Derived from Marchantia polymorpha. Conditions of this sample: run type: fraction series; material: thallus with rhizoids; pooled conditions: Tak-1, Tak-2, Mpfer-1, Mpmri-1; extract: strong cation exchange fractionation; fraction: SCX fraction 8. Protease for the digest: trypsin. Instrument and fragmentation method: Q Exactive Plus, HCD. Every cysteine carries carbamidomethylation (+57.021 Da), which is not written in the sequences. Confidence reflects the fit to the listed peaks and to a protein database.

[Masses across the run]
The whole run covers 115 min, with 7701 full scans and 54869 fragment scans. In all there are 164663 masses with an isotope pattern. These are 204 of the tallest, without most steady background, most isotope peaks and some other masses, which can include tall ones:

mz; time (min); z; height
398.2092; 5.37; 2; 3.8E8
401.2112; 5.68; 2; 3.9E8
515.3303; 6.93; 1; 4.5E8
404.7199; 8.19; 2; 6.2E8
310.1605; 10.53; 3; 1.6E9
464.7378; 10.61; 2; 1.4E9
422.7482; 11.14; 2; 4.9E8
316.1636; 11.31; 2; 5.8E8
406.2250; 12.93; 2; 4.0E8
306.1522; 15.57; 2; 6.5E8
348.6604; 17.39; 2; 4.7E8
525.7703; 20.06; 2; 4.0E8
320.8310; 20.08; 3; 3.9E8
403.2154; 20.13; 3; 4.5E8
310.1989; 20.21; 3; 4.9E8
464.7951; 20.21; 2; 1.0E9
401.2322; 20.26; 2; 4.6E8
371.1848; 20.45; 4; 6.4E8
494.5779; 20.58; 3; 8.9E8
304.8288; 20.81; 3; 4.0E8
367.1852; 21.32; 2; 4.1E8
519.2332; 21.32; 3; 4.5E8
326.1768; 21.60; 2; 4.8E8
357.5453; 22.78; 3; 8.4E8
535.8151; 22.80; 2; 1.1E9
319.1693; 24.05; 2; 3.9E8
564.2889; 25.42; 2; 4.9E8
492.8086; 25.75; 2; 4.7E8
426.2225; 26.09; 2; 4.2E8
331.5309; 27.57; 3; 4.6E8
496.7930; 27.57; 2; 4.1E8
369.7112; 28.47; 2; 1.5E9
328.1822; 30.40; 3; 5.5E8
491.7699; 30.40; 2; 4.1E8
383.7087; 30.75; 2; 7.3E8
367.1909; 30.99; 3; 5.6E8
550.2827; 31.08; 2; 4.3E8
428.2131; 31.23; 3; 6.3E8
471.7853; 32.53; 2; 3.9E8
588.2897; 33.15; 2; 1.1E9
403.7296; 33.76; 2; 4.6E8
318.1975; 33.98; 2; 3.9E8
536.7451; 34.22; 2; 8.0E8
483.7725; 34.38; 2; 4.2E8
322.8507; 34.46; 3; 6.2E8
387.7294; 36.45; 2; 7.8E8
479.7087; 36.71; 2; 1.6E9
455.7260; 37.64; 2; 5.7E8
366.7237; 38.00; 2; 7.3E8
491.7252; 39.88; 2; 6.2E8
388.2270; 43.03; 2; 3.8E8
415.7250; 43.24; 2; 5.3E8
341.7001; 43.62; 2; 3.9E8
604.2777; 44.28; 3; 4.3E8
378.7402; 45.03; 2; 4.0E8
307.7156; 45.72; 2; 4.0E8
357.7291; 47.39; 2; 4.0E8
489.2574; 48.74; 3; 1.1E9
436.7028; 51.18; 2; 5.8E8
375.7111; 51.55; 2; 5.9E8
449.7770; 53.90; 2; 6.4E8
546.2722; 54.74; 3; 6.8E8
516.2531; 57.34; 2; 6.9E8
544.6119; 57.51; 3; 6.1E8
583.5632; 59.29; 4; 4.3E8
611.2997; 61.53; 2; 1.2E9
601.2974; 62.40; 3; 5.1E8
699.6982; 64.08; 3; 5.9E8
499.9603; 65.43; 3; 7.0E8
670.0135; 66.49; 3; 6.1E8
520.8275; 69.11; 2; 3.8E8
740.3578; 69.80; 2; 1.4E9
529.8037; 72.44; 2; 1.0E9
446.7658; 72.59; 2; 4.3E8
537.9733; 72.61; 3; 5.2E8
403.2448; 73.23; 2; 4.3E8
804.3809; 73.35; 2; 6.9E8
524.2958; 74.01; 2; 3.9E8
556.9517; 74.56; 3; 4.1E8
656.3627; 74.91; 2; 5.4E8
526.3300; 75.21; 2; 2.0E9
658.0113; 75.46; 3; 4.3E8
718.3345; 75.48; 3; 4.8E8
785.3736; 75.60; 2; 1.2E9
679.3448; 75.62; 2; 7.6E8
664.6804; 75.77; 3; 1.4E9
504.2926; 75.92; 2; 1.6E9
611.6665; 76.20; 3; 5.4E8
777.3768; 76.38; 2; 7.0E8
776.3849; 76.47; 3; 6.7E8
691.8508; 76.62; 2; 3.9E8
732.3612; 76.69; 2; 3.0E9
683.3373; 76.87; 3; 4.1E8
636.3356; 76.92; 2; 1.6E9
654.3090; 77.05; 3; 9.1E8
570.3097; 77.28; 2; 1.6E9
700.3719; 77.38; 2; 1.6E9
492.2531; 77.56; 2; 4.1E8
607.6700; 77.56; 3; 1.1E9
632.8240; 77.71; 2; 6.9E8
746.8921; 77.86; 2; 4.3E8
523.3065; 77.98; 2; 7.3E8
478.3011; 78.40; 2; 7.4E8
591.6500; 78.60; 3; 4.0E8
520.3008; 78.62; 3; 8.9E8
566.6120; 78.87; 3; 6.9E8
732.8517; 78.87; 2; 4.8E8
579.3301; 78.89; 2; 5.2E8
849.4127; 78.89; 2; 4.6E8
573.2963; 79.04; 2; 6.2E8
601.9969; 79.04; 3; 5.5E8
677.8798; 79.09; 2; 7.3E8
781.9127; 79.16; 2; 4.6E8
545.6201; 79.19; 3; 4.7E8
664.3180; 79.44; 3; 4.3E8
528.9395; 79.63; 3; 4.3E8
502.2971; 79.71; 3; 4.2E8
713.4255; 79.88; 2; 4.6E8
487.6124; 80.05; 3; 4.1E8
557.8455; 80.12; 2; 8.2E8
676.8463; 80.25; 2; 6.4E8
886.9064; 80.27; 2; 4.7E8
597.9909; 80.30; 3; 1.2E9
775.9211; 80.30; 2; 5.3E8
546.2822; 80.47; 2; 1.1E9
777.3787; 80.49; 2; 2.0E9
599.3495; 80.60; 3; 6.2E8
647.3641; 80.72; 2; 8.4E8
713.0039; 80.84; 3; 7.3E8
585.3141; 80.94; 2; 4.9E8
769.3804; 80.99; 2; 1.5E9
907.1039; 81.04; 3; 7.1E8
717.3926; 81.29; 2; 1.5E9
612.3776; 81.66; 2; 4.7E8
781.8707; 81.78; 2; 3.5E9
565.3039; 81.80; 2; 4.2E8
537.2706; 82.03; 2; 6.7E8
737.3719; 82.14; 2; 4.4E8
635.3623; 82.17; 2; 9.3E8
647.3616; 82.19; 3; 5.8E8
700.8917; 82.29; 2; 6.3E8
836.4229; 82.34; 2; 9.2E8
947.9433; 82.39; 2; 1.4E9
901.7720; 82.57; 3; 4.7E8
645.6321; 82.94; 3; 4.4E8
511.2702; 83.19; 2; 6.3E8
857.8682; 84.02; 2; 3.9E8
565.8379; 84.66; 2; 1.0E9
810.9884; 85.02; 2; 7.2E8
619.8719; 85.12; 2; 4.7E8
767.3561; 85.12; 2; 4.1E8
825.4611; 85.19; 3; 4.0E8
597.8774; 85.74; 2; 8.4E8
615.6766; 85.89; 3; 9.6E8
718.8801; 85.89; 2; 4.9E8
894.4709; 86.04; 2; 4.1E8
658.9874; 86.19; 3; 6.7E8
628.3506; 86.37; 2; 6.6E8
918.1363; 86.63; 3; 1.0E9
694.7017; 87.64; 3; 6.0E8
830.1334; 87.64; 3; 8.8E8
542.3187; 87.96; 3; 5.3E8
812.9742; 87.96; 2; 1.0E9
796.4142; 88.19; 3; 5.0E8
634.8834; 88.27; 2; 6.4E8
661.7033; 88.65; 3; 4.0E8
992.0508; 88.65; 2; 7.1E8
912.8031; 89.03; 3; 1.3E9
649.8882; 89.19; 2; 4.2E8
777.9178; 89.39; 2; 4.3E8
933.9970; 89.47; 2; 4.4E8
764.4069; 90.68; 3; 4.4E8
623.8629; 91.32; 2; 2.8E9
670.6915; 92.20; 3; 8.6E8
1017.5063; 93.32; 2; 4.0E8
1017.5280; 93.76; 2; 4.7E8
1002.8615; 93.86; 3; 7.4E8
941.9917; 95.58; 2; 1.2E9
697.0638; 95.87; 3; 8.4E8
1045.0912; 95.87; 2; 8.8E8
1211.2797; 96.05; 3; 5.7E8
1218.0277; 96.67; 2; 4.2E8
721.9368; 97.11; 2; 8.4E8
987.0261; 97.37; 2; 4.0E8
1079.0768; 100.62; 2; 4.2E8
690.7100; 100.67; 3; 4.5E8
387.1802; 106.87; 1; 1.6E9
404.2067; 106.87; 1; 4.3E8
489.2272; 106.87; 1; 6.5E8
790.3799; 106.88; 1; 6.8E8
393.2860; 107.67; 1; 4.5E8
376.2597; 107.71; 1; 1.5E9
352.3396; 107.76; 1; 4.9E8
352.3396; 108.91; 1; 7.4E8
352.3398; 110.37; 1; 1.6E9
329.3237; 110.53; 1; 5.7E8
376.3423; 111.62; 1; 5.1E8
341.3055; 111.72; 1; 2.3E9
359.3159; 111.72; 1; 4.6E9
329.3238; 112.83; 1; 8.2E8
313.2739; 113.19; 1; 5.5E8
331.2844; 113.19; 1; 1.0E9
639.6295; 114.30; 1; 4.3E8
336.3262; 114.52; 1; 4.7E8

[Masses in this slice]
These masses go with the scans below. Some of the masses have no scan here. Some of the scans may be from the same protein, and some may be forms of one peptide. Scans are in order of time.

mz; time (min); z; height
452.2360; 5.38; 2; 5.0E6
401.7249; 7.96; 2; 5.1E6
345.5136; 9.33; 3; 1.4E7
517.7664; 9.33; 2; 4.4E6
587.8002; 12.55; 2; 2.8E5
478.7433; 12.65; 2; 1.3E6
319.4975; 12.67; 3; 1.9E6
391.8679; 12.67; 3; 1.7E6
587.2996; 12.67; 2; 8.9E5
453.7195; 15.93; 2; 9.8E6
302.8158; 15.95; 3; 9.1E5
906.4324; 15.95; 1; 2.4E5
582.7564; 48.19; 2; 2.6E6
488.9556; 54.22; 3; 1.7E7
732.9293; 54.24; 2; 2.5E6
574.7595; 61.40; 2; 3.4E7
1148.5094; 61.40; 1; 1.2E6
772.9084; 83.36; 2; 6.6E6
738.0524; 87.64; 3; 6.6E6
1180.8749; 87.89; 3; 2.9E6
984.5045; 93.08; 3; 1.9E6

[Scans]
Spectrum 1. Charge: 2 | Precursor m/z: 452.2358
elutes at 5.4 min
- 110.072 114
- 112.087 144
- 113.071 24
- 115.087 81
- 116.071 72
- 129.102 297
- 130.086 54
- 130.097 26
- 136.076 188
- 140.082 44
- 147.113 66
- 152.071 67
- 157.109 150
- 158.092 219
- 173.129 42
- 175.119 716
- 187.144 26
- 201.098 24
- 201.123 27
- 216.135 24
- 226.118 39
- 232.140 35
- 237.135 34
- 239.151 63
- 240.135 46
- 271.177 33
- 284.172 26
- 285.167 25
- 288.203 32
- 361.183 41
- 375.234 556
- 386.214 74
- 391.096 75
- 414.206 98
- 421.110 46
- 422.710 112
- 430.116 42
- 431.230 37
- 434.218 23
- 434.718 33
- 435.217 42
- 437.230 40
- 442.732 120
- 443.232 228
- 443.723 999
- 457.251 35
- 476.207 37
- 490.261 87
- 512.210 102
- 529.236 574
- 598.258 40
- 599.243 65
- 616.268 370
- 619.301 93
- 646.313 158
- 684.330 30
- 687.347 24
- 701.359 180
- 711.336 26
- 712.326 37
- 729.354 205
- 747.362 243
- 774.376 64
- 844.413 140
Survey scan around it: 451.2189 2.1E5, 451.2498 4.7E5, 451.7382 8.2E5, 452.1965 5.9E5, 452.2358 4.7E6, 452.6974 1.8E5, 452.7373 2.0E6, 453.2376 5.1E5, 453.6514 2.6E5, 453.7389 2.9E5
Interpreted peaks:
175.12 → y1
288.20 → y2
375.23 → y3
490.26 → y4
619.30 → y5
747.36 → y6
285.17 → b2
414.21 → b3
529.24 → b4
616.27 → b5
729.35 → b6
157.11 → y1-H2O
158.09 → y1-NH3
271.18 → y2-NH3
512.21 → b4-NH3
598.26 → b5-H2O
599.24 → b5-NH3
711.34 → b6-H2O
712.33 → b6-NH3
386.21 → a3
701.36 → a6
443.23 → prec-H2O²⁺
443.72 → prec-NH3²⁺
173.13 → internal SI-CO
201.12 → internal SI
112.09 → imm R-NH3
Peptide: RQEDSIR
Probability correct: 0.99
Not ruled out: none found

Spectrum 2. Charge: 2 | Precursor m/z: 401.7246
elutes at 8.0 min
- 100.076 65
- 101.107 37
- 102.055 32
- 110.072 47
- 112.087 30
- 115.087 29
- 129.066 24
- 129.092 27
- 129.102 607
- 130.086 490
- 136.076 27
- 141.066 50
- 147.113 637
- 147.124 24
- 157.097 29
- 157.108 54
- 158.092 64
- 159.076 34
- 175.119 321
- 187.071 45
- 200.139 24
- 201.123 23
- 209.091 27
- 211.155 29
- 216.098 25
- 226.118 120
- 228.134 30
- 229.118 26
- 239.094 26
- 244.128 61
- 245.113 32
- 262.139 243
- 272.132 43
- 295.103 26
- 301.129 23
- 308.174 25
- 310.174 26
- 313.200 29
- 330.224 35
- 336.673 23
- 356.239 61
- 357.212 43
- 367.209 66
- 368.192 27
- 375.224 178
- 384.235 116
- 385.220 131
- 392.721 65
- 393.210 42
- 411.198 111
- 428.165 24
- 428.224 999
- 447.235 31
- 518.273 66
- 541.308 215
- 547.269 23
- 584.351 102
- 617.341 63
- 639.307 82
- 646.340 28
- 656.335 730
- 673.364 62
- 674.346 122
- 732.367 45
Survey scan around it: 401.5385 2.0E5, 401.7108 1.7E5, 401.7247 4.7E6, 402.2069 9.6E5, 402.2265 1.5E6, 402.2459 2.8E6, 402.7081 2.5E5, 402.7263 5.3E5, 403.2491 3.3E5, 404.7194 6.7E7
Interpreted peaks:
147.11 → y1
262.14 → y2
375.22 → y3
547.27 → y5
646.34 → y6
313.20 → b3
428.22 → b4
541.31 → b5
656.34 → b6
129.10 → y1-H2O
130.09 → y1-NH3
244.13 → y2-H2O
245.11 → y2-NH3
357.21 → y3-H2O
411.20 → b4-NH3
639.31 → b6-NH3
392.72 → prec-H2O²⁺
393.21 → prec-NH3²⁺
157.10 → internal VG
201.12 → internal DL-CO
229.12 → internal DL
101.11 → imm K
112.09 → imm R-NH3
Peptide: RVGDLDK
Probability correct: 0.99
Not ruled out: none found

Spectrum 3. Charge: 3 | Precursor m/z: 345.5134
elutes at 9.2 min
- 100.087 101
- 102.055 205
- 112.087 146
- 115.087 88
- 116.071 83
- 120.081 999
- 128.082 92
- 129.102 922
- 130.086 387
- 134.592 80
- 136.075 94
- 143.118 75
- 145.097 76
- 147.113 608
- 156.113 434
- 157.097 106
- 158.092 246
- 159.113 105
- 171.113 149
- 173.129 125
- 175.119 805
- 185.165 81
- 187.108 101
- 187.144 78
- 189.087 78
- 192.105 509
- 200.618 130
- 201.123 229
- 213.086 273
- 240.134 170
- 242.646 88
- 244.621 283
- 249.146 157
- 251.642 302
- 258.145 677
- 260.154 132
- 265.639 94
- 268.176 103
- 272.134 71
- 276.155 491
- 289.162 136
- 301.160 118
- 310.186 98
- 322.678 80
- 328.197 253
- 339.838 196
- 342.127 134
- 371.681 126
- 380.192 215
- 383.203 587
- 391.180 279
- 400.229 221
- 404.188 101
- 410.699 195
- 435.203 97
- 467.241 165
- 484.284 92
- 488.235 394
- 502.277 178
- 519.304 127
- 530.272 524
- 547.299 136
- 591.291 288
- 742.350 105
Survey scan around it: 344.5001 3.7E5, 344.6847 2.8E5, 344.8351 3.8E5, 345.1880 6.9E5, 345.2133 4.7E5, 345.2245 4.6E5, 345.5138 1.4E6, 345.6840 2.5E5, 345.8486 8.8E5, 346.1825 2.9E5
Interpreted peaks:
147.11 → y1
276.16 → y2
391.18 → y3
488.24 → y4
244.62 → y4²⁺
400.23 → b3
200.62 → b3²⁺
547.30 → b4
322.68 → b5²⁺
380.19 → b6²⁺
129.10 → y1-H2O
130.09 → y1-NH3
258.15 → y2-H2O
268.18 → b2-NH3
134.59 → b2-NH3²⁺
383.20 → b3-NH3
192.11 → b3-NH3²⁺
530.27 → b4-NH3
265.64 → b4-NH3²⁺
742.35 → b6-NH3
371.68 → b6-NH3²⁺
519.30 → a4
339.84 → prec-NH3³⁺
213.09 → internal PD
272.13 → internal RD
342.13 → internal PDE
102.06 → imm E
112.09 → imm R-NH3
120.08 → imm F
Peptide: KRDFPDEK
Probability correct: 0.99
Not ruled out: none found

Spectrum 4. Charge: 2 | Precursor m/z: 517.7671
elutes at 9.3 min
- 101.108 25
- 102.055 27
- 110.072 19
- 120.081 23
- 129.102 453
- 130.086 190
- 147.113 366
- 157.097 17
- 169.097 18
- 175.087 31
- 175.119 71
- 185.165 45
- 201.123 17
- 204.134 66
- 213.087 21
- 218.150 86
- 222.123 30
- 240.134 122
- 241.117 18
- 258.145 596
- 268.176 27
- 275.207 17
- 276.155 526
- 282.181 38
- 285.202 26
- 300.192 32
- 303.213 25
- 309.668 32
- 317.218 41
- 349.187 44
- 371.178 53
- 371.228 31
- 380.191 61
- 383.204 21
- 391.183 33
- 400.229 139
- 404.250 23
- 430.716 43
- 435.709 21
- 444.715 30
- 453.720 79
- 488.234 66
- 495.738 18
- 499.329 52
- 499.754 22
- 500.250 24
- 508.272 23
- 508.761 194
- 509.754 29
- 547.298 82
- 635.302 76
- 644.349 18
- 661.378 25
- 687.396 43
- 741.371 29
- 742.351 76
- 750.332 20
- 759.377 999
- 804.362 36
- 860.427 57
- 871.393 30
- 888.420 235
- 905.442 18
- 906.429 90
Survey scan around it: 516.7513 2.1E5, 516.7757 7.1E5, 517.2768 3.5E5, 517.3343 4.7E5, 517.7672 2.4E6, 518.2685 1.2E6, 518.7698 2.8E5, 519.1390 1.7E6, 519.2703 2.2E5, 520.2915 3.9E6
The same neutral mass as scan 3, in a different charge state and at about the same time. The peaks in common include that scan's b3, b4, b6²⁺, y1, y2, y3 and y4.
Interpreted peaks:
147.11 → y1
276.16 → y2
391.18 → y3
488.23 → y4
635.30 → y5
750.33 → y6
906.43 → y7
453.72 → y7²⁺
285.20 → b2
400.23 → b3
547.30 → b4
644.35 → b5
759.38 → b6
380.19 → b6²⁺
888.42 → b7
444.72 → b7²⁺
129.10 → y1-H2O
130.09 → y1-NH3
258.15 → y2-H2O
268.18 → b2-NH3
383.20 → b3-NH3
741.37 → b6-H2O
742.35 → b6-NH3
871.39 → b7-NH3
435.71 → b7-H2O²⁺
101.11 → a1
860.43 → a7
508.76 → prec-H2O²⁺
213.09 → internal PD
102.06 → imm E
120.08 → imm F
Peptide: KRDFPDEK
Probability correct: 0.99
Not ruled out: none found

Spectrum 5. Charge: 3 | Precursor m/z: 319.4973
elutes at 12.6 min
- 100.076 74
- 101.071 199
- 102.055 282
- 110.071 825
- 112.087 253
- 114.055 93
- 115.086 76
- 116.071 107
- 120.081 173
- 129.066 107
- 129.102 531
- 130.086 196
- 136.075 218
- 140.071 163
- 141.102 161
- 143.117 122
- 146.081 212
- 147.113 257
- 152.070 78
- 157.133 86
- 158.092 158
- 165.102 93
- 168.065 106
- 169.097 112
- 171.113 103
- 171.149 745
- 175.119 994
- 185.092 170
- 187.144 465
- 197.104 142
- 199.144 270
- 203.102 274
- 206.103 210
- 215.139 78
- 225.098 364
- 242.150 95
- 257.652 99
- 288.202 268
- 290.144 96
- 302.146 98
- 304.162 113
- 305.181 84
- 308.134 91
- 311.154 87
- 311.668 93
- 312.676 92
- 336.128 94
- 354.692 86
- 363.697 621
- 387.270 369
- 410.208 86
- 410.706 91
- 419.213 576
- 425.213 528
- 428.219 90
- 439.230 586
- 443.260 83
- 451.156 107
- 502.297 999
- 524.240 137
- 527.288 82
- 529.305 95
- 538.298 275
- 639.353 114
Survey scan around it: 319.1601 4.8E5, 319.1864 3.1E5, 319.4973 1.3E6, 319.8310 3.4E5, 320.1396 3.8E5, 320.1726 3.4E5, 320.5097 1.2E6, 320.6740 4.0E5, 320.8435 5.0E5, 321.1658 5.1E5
Interpreted peaks:
175.12 → y1
288.20 → y2
387.27 → y3
502.30 → y4
639.35 → y5
363.70 → y6²⁺
428.22 → y7²⁺
158.09 → y1-NH3
311.67 → y5-NH3²⁺
354.69 → y6-H2O²⁺
419.21 → y7-H2O²⁺
203.10 → a2
102.06 → imm E
110.07 → imm H
112.09 → imm R-NH3
Peptide: TESHDVLR
Probability correct: 0.99
Not ruled out: none found

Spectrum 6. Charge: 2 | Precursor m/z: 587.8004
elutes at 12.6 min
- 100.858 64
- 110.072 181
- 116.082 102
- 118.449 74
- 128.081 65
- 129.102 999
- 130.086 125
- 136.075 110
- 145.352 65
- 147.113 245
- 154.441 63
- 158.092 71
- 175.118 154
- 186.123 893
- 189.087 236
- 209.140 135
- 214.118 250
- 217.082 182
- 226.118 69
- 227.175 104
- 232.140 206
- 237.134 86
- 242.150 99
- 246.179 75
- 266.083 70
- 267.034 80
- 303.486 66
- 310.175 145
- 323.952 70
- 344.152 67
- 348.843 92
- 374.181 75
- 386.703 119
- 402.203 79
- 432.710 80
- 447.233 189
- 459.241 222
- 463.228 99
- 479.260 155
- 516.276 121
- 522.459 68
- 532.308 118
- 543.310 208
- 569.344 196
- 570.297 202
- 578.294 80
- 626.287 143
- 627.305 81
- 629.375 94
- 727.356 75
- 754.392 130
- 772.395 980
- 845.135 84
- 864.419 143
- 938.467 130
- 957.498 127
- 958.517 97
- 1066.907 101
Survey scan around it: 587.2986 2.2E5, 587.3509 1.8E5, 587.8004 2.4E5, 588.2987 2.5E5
Interpreted peaks:
147.11 → y1
310.18 → y2
447.23 → y3
772.40 → y6
386.70 → y6²⁺
479.26 → y8²⁺
217.08 → b2
402.20 → b4
727.36 → b7
864.42 → b8
432.71 → b8²⁺
129.10 → y1-H2O
130.09 → y1-NH3
754.39 → y6-H2O
189.09 → a2
578.29 → prec-H2O²⁺
463.23 → internal PLDH
626.29 → internal PLDHY
110.07 → imm H
136.08 → imm Y
Peptide: SEGKPLDHYK isolated at M+1
Probability correct: 0.99
Not ruled out: none found

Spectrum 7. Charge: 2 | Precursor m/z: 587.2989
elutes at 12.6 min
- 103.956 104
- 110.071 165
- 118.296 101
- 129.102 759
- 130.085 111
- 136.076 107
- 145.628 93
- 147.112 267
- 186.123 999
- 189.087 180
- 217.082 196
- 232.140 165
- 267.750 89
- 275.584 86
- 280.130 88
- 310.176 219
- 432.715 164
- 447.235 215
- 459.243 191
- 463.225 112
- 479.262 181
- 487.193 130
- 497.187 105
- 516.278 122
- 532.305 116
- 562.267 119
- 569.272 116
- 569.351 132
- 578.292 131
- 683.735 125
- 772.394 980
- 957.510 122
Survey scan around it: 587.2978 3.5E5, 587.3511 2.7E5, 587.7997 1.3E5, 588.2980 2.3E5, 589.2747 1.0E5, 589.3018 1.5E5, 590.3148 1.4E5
Interpreted peaks:
147.11 → y1
310.18 → y2
447.24 → y3
562.27 → y4
772.39 → y6
957.51 → y8
479.26 → y8²⁺
217.08 → b2
432.72 → b8²⁺
129.10 → y1-H2O
130.09 → y1-NH3
189.09 → a2
578.29 → prec-H2O²⁺
186.12 → internal GK
110.07 → imm H
136.08 → imm Y
Peptide: SEGKPLDHYK
Probability correct: 0.99
Not ruled out: none found

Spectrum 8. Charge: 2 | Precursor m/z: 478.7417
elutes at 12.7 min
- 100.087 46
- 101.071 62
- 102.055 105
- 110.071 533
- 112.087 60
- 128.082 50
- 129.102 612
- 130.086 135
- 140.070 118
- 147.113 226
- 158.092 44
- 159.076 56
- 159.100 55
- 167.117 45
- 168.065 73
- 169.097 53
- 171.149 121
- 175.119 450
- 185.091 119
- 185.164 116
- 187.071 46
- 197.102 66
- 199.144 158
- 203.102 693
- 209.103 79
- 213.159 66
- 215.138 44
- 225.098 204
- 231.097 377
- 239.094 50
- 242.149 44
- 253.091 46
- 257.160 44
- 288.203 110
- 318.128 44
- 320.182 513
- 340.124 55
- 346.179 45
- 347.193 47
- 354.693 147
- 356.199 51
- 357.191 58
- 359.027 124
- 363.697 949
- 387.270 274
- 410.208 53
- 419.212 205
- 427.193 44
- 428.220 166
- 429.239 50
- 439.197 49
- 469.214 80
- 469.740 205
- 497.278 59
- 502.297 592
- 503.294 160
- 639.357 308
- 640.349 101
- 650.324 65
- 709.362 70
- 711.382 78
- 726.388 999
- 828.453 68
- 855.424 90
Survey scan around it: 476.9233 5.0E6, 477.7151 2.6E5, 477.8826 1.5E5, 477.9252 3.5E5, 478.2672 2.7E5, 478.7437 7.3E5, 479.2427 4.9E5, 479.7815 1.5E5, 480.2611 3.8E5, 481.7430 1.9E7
The same neutral mass as scan 5, at another charge and at about the same time. The peaks in common include that scan's y1, y2, y3, y4, y5, y6²⁺ and y7²⁺.
Interpreted peaks:
175.12 → y1
288.20 → y2
387.27 → y3
502.30 → y4
639.36 → y5
320.18 → y5²⁺
726.39 → y6
363.70 → y6²⁺
855.42 → y7
428.22 → y7²⁺
231.10 → b2
318.13 → b3
158.09 → y1-NH3
709.36 → y6-NH3
354.69 → y6-H2O²⁺
419.21 → y7-H2O²⁺
203.10 → a2
469.74 → prec-H2O²⁺
185.16 → internal VL-CO
197.10 → internal SH-CO
213.16 → internal VL
225.10 → internal SH
253.09 → internal HD
340.12 → internal SHD
102.06 → imm E
110.07 → imm H
112.09 → imm R-NH3
Peptide: TESHDVLR
Probability correct: 0.99
Not ruled out: none found

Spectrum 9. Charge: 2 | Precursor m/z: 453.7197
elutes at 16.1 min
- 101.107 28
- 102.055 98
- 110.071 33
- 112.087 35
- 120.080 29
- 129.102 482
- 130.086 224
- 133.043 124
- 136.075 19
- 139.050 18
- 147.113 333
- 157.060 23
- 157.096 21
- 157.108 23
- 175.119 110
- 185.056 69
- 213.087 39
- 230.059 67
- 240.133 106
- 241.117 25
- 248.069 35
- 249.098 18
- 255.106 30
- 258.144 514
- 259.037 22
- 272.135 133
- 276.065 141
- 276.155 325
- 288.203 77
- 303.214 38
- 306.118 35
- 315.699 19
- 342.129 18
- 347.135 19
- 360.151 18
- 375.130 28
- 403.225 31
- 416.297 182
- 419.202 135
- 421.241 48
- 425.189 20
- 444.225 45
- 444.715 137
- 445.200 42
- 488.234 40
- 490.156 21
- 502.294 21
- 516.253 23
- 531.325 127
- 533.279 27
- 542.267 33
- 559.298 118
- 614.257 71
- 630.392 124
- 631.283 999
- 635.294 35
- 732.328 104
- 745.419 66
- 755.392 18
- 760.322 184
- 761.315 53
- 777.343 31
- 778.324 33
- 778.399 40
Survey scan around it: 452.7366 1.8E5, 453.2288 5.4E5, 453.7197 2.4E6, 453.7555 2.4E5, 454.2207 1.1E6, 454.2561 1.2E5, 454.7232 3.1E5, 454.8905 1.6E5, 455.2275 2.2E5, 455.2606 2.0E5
Compared with scan 3, the neutral mass is about 128.09 Da lighter. The peaks in common include scan 3's y1, y2 and y4. Shifted by that mass: that scan's b3 to 272.14 (b2 here), b4 to 419.20 (b3 here).
Interpreted peaks:
147.11 → y1
276.16 → y2
488.23 → y4
635.29 → y5
272.14 → b2
419.20 → b3
516.25 → b4
631.28 → b5
760.32 → b6
129.10 → y1-H2O
130.09 → y1-NH3
258.14 → y2-H2O
732.33 → y6-H2O
255.11 → b2-NH3
614.26 → b5-NH3
444.72 → prec-H2O²⁺
445.20 → prec-NH3²⁺
213.09 → internal PD
342.13 → internal PDE
101.11 → imm K
102.06 → imm E
112.09 → imm R-NH3
120.08 → imm F
Peptide: RDFPDEK
Probability correct: 0.99
Not ruled out: none found

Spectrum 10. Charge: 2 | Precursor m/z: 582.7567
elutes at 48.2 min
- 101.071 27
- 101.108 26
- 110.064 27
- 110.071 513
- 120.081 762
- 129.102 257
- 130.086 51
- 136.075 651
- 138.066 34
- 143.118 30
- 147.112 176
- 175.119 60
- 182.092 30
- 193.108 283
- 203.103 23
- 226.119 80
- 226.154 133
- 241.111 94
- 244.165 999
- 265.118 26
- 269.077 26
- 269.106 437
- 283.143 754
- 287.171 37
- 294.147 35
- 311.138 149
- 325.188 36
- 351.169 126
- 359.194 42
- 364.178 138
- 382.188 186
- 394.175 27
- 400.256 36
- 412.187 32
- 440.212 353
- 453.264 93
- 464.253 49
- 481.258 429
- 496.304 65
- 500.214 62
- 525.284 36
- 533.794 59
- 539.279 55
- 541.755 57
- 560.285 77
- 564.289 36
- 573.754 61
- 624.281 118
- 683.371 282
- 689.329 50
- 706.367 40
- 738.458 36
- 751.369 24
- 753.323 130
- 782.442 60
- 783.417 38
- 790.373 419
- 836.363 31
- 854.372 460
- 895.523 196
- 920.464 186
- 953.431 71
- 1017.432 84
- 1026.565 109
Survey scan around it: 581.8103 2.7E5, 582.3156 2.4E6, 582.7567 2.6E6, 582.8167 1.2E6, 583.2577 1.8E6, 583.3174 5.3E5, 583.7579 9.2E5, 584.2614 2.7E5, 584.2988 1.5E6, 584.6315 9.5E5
Interpreted peaks:
147.11 → y1
294.15 → y2
351.17 → y3
464.25 → y4
624.28 → y5
753.32 → y6
854.37 → y7
1017.43 → y8
311.14 → b2
412.19 → b3
129.10 → y1-H2O
130.09 → y1-NH3
287.17 → y3-CH4SO
400.26 → y4-CH4SO
560.29 → y5-CH4SO
689.33 → y6-CH4SO
790.37 → y7-CH4SO
836.36 → y7-H2O
953.43 → y8-CH4SO
500.21 → y8-H2O²⁺
394.18 → b3-H2O
283.14 → a2
573.75 → prec-H2O²⁺
101.11 → imm K
120.08 → imm F
136.08 → imm Y
Peptide: FYTECLGM[+15.9949]K
Probability correct: 0.99
Not ruled out: none found

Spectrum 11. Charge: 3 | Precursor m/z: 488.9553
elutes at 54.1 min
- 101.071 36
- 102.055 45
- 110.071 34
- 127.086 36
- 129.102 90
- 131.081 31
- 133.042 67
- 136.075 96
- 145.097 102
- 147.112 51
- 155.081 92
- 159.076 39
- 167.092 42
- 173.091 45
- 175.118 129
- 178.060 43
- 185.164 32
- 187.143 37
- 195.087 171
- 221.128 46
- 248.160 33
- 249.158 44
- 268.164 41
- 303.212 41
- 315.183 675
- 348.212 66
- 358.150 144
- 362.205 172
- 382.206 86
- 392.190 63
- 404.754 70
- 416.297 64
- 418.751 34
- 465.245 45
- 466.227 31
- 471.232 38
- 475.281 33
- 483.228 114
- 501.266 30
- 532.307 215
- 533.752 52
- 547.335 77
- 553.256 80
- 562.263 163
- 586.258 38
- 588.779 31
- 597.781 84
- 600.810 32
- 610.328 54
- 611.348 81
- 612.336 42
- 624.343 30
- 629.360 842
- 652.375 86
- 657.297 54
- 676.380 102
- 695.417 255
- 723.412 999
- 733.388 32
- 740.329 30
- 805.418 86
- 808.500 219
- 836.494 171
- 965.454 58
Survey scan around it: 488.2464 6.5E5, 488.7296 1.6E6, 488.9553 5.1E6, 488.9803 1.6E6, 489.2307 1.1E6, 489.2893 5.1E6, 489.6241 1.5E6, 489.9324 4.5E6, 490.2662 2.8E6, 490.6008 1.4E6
Interpreted peaks:
147.11 → y1
248.16 → y2
362.21 → y3
475.28 → y4
532.31 → y5
629.36 → y6
315.18 → y6²⁺
676.38 → y13²⁺
652.38 → b6
723.41 → b7
836.49 → b8
418.75 → b8²⁺
129.10 → y1-H2O
173.09 → y3-NH3²⁺
611.35 → y6-H2O
612.34 → y6-NH3
185.16 → a2
695.42 → a7
808.50 → a8
127.09 → internal PG-CO
155.08 → internal PG
268.16 → internal IPG
382.21 → internal PGIN
102.06 → imm E
Peptide: IVREPGAIPGINTK
Probability correct: 0.99
Not ruled out: none found

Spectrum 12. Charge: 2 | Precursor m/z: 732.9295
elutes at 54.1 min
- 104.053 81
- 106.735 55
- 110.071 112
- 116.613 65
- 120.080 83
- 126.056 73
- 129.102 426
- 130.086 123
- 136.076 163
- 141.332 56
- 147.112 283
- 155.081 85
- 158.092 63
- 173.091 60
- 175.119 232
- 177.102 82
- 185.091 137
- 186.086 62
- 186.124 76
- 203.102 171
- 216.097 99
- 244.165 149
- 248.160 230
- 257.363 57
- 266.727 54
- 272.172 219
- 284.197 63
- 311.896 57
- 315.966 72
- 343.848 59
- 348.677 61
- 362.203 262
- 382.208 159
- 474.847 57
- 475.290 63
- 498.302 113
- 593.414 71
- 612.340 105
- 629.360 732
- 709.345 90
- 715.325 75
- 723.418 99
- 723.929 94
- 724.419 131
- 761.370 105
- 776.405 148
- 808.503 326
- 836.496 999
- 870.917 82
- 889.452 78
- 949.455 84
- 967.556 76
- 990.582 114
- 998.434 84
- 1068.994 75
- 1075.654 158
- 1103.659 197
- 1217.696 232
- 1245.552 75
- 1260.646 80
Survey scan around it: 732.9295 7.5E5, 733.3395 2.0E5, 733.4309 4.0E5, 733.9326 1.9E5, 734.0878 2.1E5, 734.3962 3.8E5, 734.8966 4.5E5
The same neutral mass as scan 11, in a different charge state and at about the same time. Shared peaks include scan 11's b7, b8, y1, y2, y3, y4 and y6.
Interpreted peaks:
147.11 → y1
248.16 → y2
362.20 → y3
475.29 → y4
629.36 → y6
967.56 → y10
498.30 → b4
723.42 → b7
836.50 → b8
990.58 → b10
1103.66 → b11
1217.70 → b12
129.10 → y1-H2O
130.09 → y1-NH3
612.34 → y6-NH3
808.50 → a8
1075.65 → a11
723.93 → prec-H2O²⁺
724.42 → prec-NH3²⁺
155.08 → internal PG
216.10 → internal NT
382.21 → internal PGIN
Peptide: IVREPGAIPGINTK
Probability correct: 0.99
Not ruled out: none found

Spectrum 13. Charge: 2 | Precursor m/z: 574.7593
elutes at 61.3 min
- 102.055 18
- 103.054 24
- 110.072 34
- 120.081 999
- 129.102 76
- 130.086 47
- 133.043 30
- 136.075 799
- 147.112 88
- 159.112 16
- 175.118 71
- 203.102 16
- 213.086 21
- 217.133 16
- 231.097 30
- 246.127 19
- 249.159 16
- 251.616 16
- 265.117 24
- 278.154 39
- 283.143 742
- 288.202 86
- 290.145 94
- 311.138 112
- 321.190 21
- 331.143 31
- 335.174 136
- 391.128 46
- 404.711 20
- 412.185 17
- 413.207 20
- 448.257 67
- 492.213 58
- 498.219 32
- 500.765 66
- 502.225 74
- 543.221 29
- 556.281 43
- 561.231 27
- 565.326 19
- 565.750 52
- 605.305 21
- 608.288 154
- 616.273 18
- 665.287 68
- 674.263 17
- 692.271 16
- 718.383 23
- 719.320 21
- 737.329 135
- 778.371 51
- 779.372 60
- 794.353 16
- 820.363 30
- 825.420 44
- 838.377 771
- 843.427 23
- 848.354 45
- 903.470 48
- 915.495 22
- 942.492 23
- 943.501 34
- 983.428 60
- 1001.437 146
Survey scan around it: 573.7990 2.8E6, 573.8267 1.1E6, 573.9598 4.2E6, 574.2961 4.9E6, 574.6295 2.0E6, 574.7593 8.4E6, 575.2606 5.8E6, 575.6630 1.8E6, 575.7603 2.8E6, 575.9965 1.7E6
Against scan 10, the neutral mass is about 15.99 Da lighter. Shared peaks include scan 10's b2, b3 and y1. Moved by the same mass: scan 10's y2 to 278.15, y3 to 335.17, y4 to 448.26, y5 to 608.29, y6 to 737.33.
Interpreted peaks:
147.11 → y1
278.15 → y2
335.17 → y3
448.26 → y4
608.29 → y5
737.33 → y6
838.38 → y7
1001.44 → y8
311.14 → b2
412.19 → b3
129.10 → y1-H2O
130.09 → y1-NH3
719.32 → y6-H2O
820.36 → y7-H2O
983.43 → y8-H2O
492.21 → y8-H2O²⁺
283.14 → a2
565.75 → prec-H2O²⁺
203.10 → internal TE-CO
213.09 → internal TE-H2O
231.10 → internal TE
265.12 → internal YT
331.14 → internal CLG
391.13 → internal TEC
102.06 → imm E
120.08 → imm F
133.04 → imm C(cam)
136.08 → imm Y
Peptide: FYTECLGMK
Probability correct: 0.99
Not ruled out: none found

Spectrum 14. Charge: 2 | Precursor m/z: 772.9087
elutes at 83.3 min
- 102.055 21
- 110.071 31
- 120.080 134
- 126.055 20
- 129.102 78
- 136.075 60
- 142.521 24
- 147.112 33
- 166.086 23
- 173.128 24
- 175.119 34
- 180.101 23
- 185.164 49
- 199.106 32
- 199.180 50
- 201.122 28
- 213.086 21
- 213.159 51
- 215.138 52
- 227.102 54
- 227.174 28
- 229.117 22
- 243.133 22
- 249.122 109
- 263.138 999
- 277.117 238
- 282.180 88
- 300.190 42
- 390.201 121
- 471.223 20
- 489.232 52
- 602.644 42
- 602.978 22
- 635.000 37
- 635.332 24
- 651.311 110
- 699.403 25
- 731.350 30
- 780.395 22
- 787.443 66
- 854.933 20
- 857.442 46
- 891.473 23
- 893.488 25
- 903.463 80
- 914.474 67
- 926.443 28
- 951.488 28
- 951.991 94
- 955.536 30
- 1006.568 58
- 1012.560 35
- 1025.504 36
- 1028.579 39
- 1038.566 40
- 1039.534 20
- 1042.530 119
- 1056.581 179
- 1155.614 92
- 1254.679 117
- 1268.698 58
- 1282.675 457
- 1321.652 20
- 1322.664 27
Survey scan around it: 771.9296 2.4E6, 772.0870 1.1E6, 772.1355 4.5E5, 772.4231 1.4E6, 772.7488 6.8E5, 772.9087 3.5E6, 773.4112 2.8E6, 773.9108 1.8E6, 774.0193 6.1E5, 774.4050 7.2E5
Interpreted peaks:
166.09 → y1
263.14 → y2
489.23 → y4
914.47 → y8
1042.53 → y9
1155.61 → y10
1268.70 → y11
277.12 → b2
390.20 → b3
787.44 → b6
955.54 → b8
1056.58 → b9
1282.68 → b11
471.22 → y4-H2O
1025.50 → y9-NH3
1038.57 → b9-H2O
249.12 → a2
1028.58 → a9
1254.68 → a11
199.11 → internal TP
199.18 → internal LI-CO
215.14 → internal EL-CO
227.10 → internal PE
227.17 → internal LI
243.13 → internal EL
102.06 → imm E
120.08 → imm F
Peptide: FELIQRPATPEPF
Probability correct: 0.99
Not ruled out: none found

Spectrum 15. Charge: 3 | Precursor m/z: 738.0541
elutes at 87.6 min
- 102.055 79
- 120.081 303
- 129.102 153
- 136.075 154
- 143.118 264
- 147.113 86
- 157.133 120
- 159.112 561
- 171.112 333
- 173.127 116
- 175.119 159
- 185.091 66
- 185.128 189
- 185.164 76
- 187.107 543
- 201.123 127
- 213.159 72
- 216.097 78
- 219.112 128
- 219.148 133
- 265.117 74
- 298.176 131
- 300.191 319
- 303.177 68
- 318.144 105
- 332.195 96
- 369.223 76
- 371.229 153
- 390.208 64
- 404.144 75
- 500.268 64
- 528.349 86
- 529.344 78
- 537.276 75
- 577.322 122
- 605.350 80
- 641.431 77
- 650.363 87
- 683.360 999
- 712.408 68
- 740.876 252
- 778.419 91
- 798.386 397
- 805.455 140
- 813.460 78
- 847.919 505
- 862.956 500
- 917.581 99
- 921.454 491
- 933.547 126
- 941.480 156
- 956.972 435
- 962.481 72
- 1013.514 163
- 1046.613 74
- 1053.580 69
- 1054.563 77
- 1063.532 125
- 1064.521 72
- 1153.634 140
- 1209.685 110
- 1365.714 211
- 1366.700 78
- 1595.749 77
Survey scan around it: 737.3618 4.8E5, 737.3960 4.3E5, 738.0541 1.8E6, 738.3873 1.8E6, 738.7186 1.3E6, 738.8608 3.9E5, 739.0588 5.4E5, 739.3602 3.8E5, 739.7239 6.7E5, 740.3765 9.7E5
Interpreted peaks:
175.12 → y1
303.18 → y2
529.34 → y4
805.46 → y6
933.55 → y7
1153.63 → y9
577.32 → y9²⁺
1365.71 → y11
683.36 → y11²⁺
740.88 → y12²⁺
798.39 → y13²⁺
847.92 → y14²⁺
921.45 → y15²⁺
956.97 → y16²⁺
1013.51 → y17²⁺
187.11 → b2
300.19 → b3
371.23 → b4
159.11 → a2
157.13 → internal IA-CO
185.13 → internal IA
185.16 → internal VI-CO
213.16 → internal VI
219.11 → internal AF
332.20 → internal IAF
102.06 → imm E
120.08 → imm F
136.08 → imm Y
Peptide: SVIAFVDDPDGYKFELIQR
Probability correct: 0.90
Not ruled out: none found

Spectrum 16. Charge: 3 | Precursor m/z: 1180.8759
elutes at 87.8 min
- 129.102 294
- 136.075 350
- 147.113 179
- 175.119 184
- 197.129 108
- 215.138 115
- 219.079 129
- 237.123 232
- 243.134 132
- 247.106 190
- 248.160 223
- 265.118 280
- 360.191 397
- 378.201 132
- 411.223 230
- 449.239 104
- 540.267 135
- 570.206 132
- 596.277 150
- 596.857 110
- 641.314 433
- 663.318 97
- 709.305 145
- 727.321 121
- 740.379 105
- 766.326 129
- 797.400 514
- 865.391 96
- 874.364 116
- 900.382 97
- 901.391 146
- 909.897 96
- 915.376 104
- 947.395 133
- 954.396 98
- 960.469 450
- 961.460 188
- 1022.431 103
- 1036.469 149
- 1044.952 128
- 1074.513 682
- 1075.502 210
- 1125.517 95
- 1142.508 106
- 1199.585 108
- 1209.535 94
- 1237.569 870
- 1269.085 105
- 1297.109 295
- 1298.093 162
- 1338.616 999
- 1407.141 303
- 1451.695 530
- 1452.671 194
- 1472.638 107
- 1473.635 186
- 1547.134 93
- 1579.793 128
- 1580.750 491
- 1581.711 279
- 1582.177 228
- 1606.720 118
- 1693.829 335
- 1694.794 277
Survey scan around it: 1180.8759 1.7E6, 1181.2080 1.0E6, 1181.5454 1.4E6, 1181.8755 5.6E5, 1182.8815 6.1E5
Interpreted peaks:
147.11 → y1
248.16 → y2
411.22 → y3
540.27 → y4
641.31 → y5
740.38 → y6
797.40 → y7
960.47 → y8
1074.51 → y9
1237.57 → y10
1338.62 → y11
1451.70 → y12
1580.75 → y13
1693.83 → y14
1297.11 → y22²⁺
1407.14 → y24²⁺
1581.71 → y27²⁺
265.12 → b2
378.20 → b3
449.24 → b4
596.28 → b5
727.32 → b6
947.40 → b8
1473.64 → b13
874.36 → b15²⁺
1044.95 → b18²⁺
129.10 → y1-H2O
247.11 → b2-H2O
360.19 → b3-H2O
663.32 → b6-CH4SO
709.31 → b6-H2O
766.33 → b7-H2O
915.38 → b16-NH3²⁺
237.12 → a2
197.13 → internal TI-H2O
215.14 → internal TI
219.08 → internal AM[+15.9949]
243.13 → internal LE
136.08 → imm Y
Peptide: YTIAM[+15.9949]MGYGPEDKNCVLELTYNYGVTEYTK isolated at M+1
Probability correct: 0.85
Not ruled out: YTIAMM[+15.9949]GYGPEDKNCVLELTYNYGVTEYTK isolated at M+1 - 0.15

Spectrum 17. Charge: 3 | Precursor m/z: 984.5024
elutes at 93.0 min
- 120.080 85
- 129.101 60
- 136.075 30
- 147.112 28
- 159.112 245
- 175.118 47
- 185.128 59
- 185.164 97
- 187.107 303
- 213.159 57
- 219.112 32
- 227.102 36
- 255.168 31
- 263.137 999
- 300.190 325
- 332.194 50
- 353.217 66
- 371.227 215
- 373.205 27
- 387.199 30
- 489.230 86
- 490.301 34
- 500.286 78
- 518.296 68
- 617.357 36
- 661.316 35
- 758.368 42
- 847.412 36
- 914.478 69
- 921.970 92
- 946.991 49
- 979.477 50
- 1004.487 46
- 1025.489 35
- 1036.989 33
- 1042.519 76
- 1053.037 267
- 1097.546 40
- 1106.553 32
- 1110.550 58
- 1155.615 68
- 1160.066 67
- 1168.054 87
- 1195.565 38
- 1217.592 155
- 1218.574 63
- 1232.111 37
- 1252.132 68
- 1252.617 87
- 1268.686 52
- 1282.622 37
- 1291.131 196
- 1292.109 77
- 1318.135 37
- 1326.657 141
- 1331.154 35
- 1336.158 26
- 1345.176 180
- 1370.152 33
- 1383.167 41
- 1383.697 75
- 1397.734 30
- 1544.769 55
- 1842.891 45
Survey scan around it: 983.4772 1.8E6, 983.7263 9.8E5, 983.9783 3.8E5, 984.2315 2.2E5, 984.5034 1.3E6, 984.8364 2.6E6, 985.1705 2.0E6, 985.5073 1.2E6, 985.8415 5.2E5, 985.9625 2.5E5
Relative to scan 15, this peptide measures about 739.34 Da heavier. The peaks in common include scan 15's b2, b3 and b4. Moved by the same mass, divided by the ion's charge: that scan's y1 to 914.48 (y8 here), y2 to 1042.52 (y9 here), y4 to 1268.69 (y11 here), y9²⁺ to 946.99 (y16²⁺ here), y11²⁺ to 1053.04 (y18²⁺ here).
Interpreted peaks:
263.14 → y2
489.23 → y4
661.32 → y6
758.37 → y7
914.48 → y8
1042.52 → y9
1155.62 → y10
1268.69 → y11
1397.73 → y12
946.99 → y16²⁺
1004.49 → y17²⁺
1053.04 → y18²⁺
1110.55 → y19²⁺
1168.05 → y20²⁺
1217.59 → y21²⁺
1291.13 → y22²⁺
1326.66 → y23²⁺
1383.17 → y24²⁺
187.11 → b2
300.19 → b3
371.23 → b4
518.30 → b5
617.36 → b6
847.41 → b8
1097.55 → b19²⁺
1232.11 → b22²⁺
1345.18 → b24²⁺
1025.49 → y9-NH3
1282.62 → y22-NH3²⁺
1318.14 → y23-NH3²⁺
353.22 → b4-H2O
500.29 → b5-H2O
1336.16 → b24-H2O²⁺
159.11 → a2
490.30 → a5
185.13 → internal IA
185.16 → internal VI-CO
213.16 → internal VI
219.11 → internal AF
227.10 → internal PE
332.19 → internal IAF
120.08 → imm F
136.08 → imm Y
Peptide: SVIAFVDDPDGYKFELIQRPATPEPF
Probability correct: 0.99
Not ruled out: none found

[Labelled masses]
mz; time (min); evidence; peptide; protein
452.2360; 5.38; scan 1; RQEDSIR; Uncharacterized protein (A0A176VCQ9)
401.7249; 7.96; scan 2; RVGDLDK; Lactoylglutathione lyase (A0A176VLZ5)
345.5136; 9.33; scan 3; KRDFPDEK; Lactoylglutathione lyase (A0A176VLZ5)
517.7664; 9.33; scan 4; KRDFPDEK; Lactoylglutathione lyase (A0A176VLZ5)
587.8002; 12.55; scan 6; SEGKPLDHYK isolated at M+1; Uncharacterized protein (A0A176VCQ9)
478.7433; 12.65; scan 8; TESHDVLR; Uncharacterized protein (A0A176VCQ9)
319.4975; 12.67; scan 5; TESHDVLR; Uncharacterized protein (A0A176VCQ9)
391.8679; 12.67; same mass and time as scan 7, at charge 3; SEGKPLDHYK; Uncharacterized protein (A0A176VCQ9)
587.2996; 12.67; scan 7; SEGKPLDHYK; Uncharacterized protein (A0A176VCQ9)
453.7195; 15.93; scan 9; RDFPDEK; Lactoylglutathione lyase (A0A176VLZ5)
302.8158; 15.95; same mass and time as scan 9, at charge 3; RDFPDEK; Lactoylglutathione lyase (A0A176VLZ5)
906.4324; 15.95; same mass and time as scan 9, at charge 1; RDFPDEK; Lactoylglutathione lyase (A0A176VLZ5)
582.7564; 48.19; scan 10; FYTECLGM[+15.9949]K; Lactoylglutathione lyase (A0A176VLZ5)
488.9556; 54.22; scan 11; IVREPGAIPGINTK; Lactoylglutathione lyase (A0A176VLZ5)
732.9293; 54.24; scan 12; IVREPGAIPGINTK; Lactoylglutathione lyase (A0A176VLZ5)
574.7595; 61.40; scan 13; FYTECLGMK; Lactoylglutathione lyase (A0A176VLZ5)
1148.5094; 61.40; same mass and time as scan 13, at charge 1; FYTECLGMK; Lactoylglutathione lyase (A0A176VLZ5)
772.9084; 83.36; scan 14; FELIQRPATPEPF; Lactoylglutathione lyase (A0A176VLZ5)
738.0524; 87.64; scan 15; SVIAFVDDPDGYKFELIQR; Lactoylglutathione lyase (A0A176VLZ5)
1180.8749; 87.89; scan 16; YTIAM[+15.9949]MGYGPEDKNCVLELTYNYGVTEYTK isolated at M+1 (site uncertain); Lactoylglutathione lyase (A0A176VLZ5)
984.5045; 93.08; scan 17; SVIAFVDDPDGYKFELIQRPATPEPF; Lactoylglutathione lyase (A0A176VLZ5)

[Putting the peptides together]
- Scans 1, 5, 6, 7 and 8: 3 peptides of Uncharacterized protein (AXG93_2899s1100, A0A176VCQ9). These scans cover residues 207-213, 268-277 and 515-522 of its 557 residues.
- Scans 2, 3, 4, 9, 10, 11, 12, 13, 14, 15, 16 and 17: 9 peptides of Lactoylglutathione lyase (AXG93_939s1370, A0A176VLZ5). These scans cover residues 109-115, 119-127, 131-138, 208-233, 269-298 and 326-339 of its 364 residues.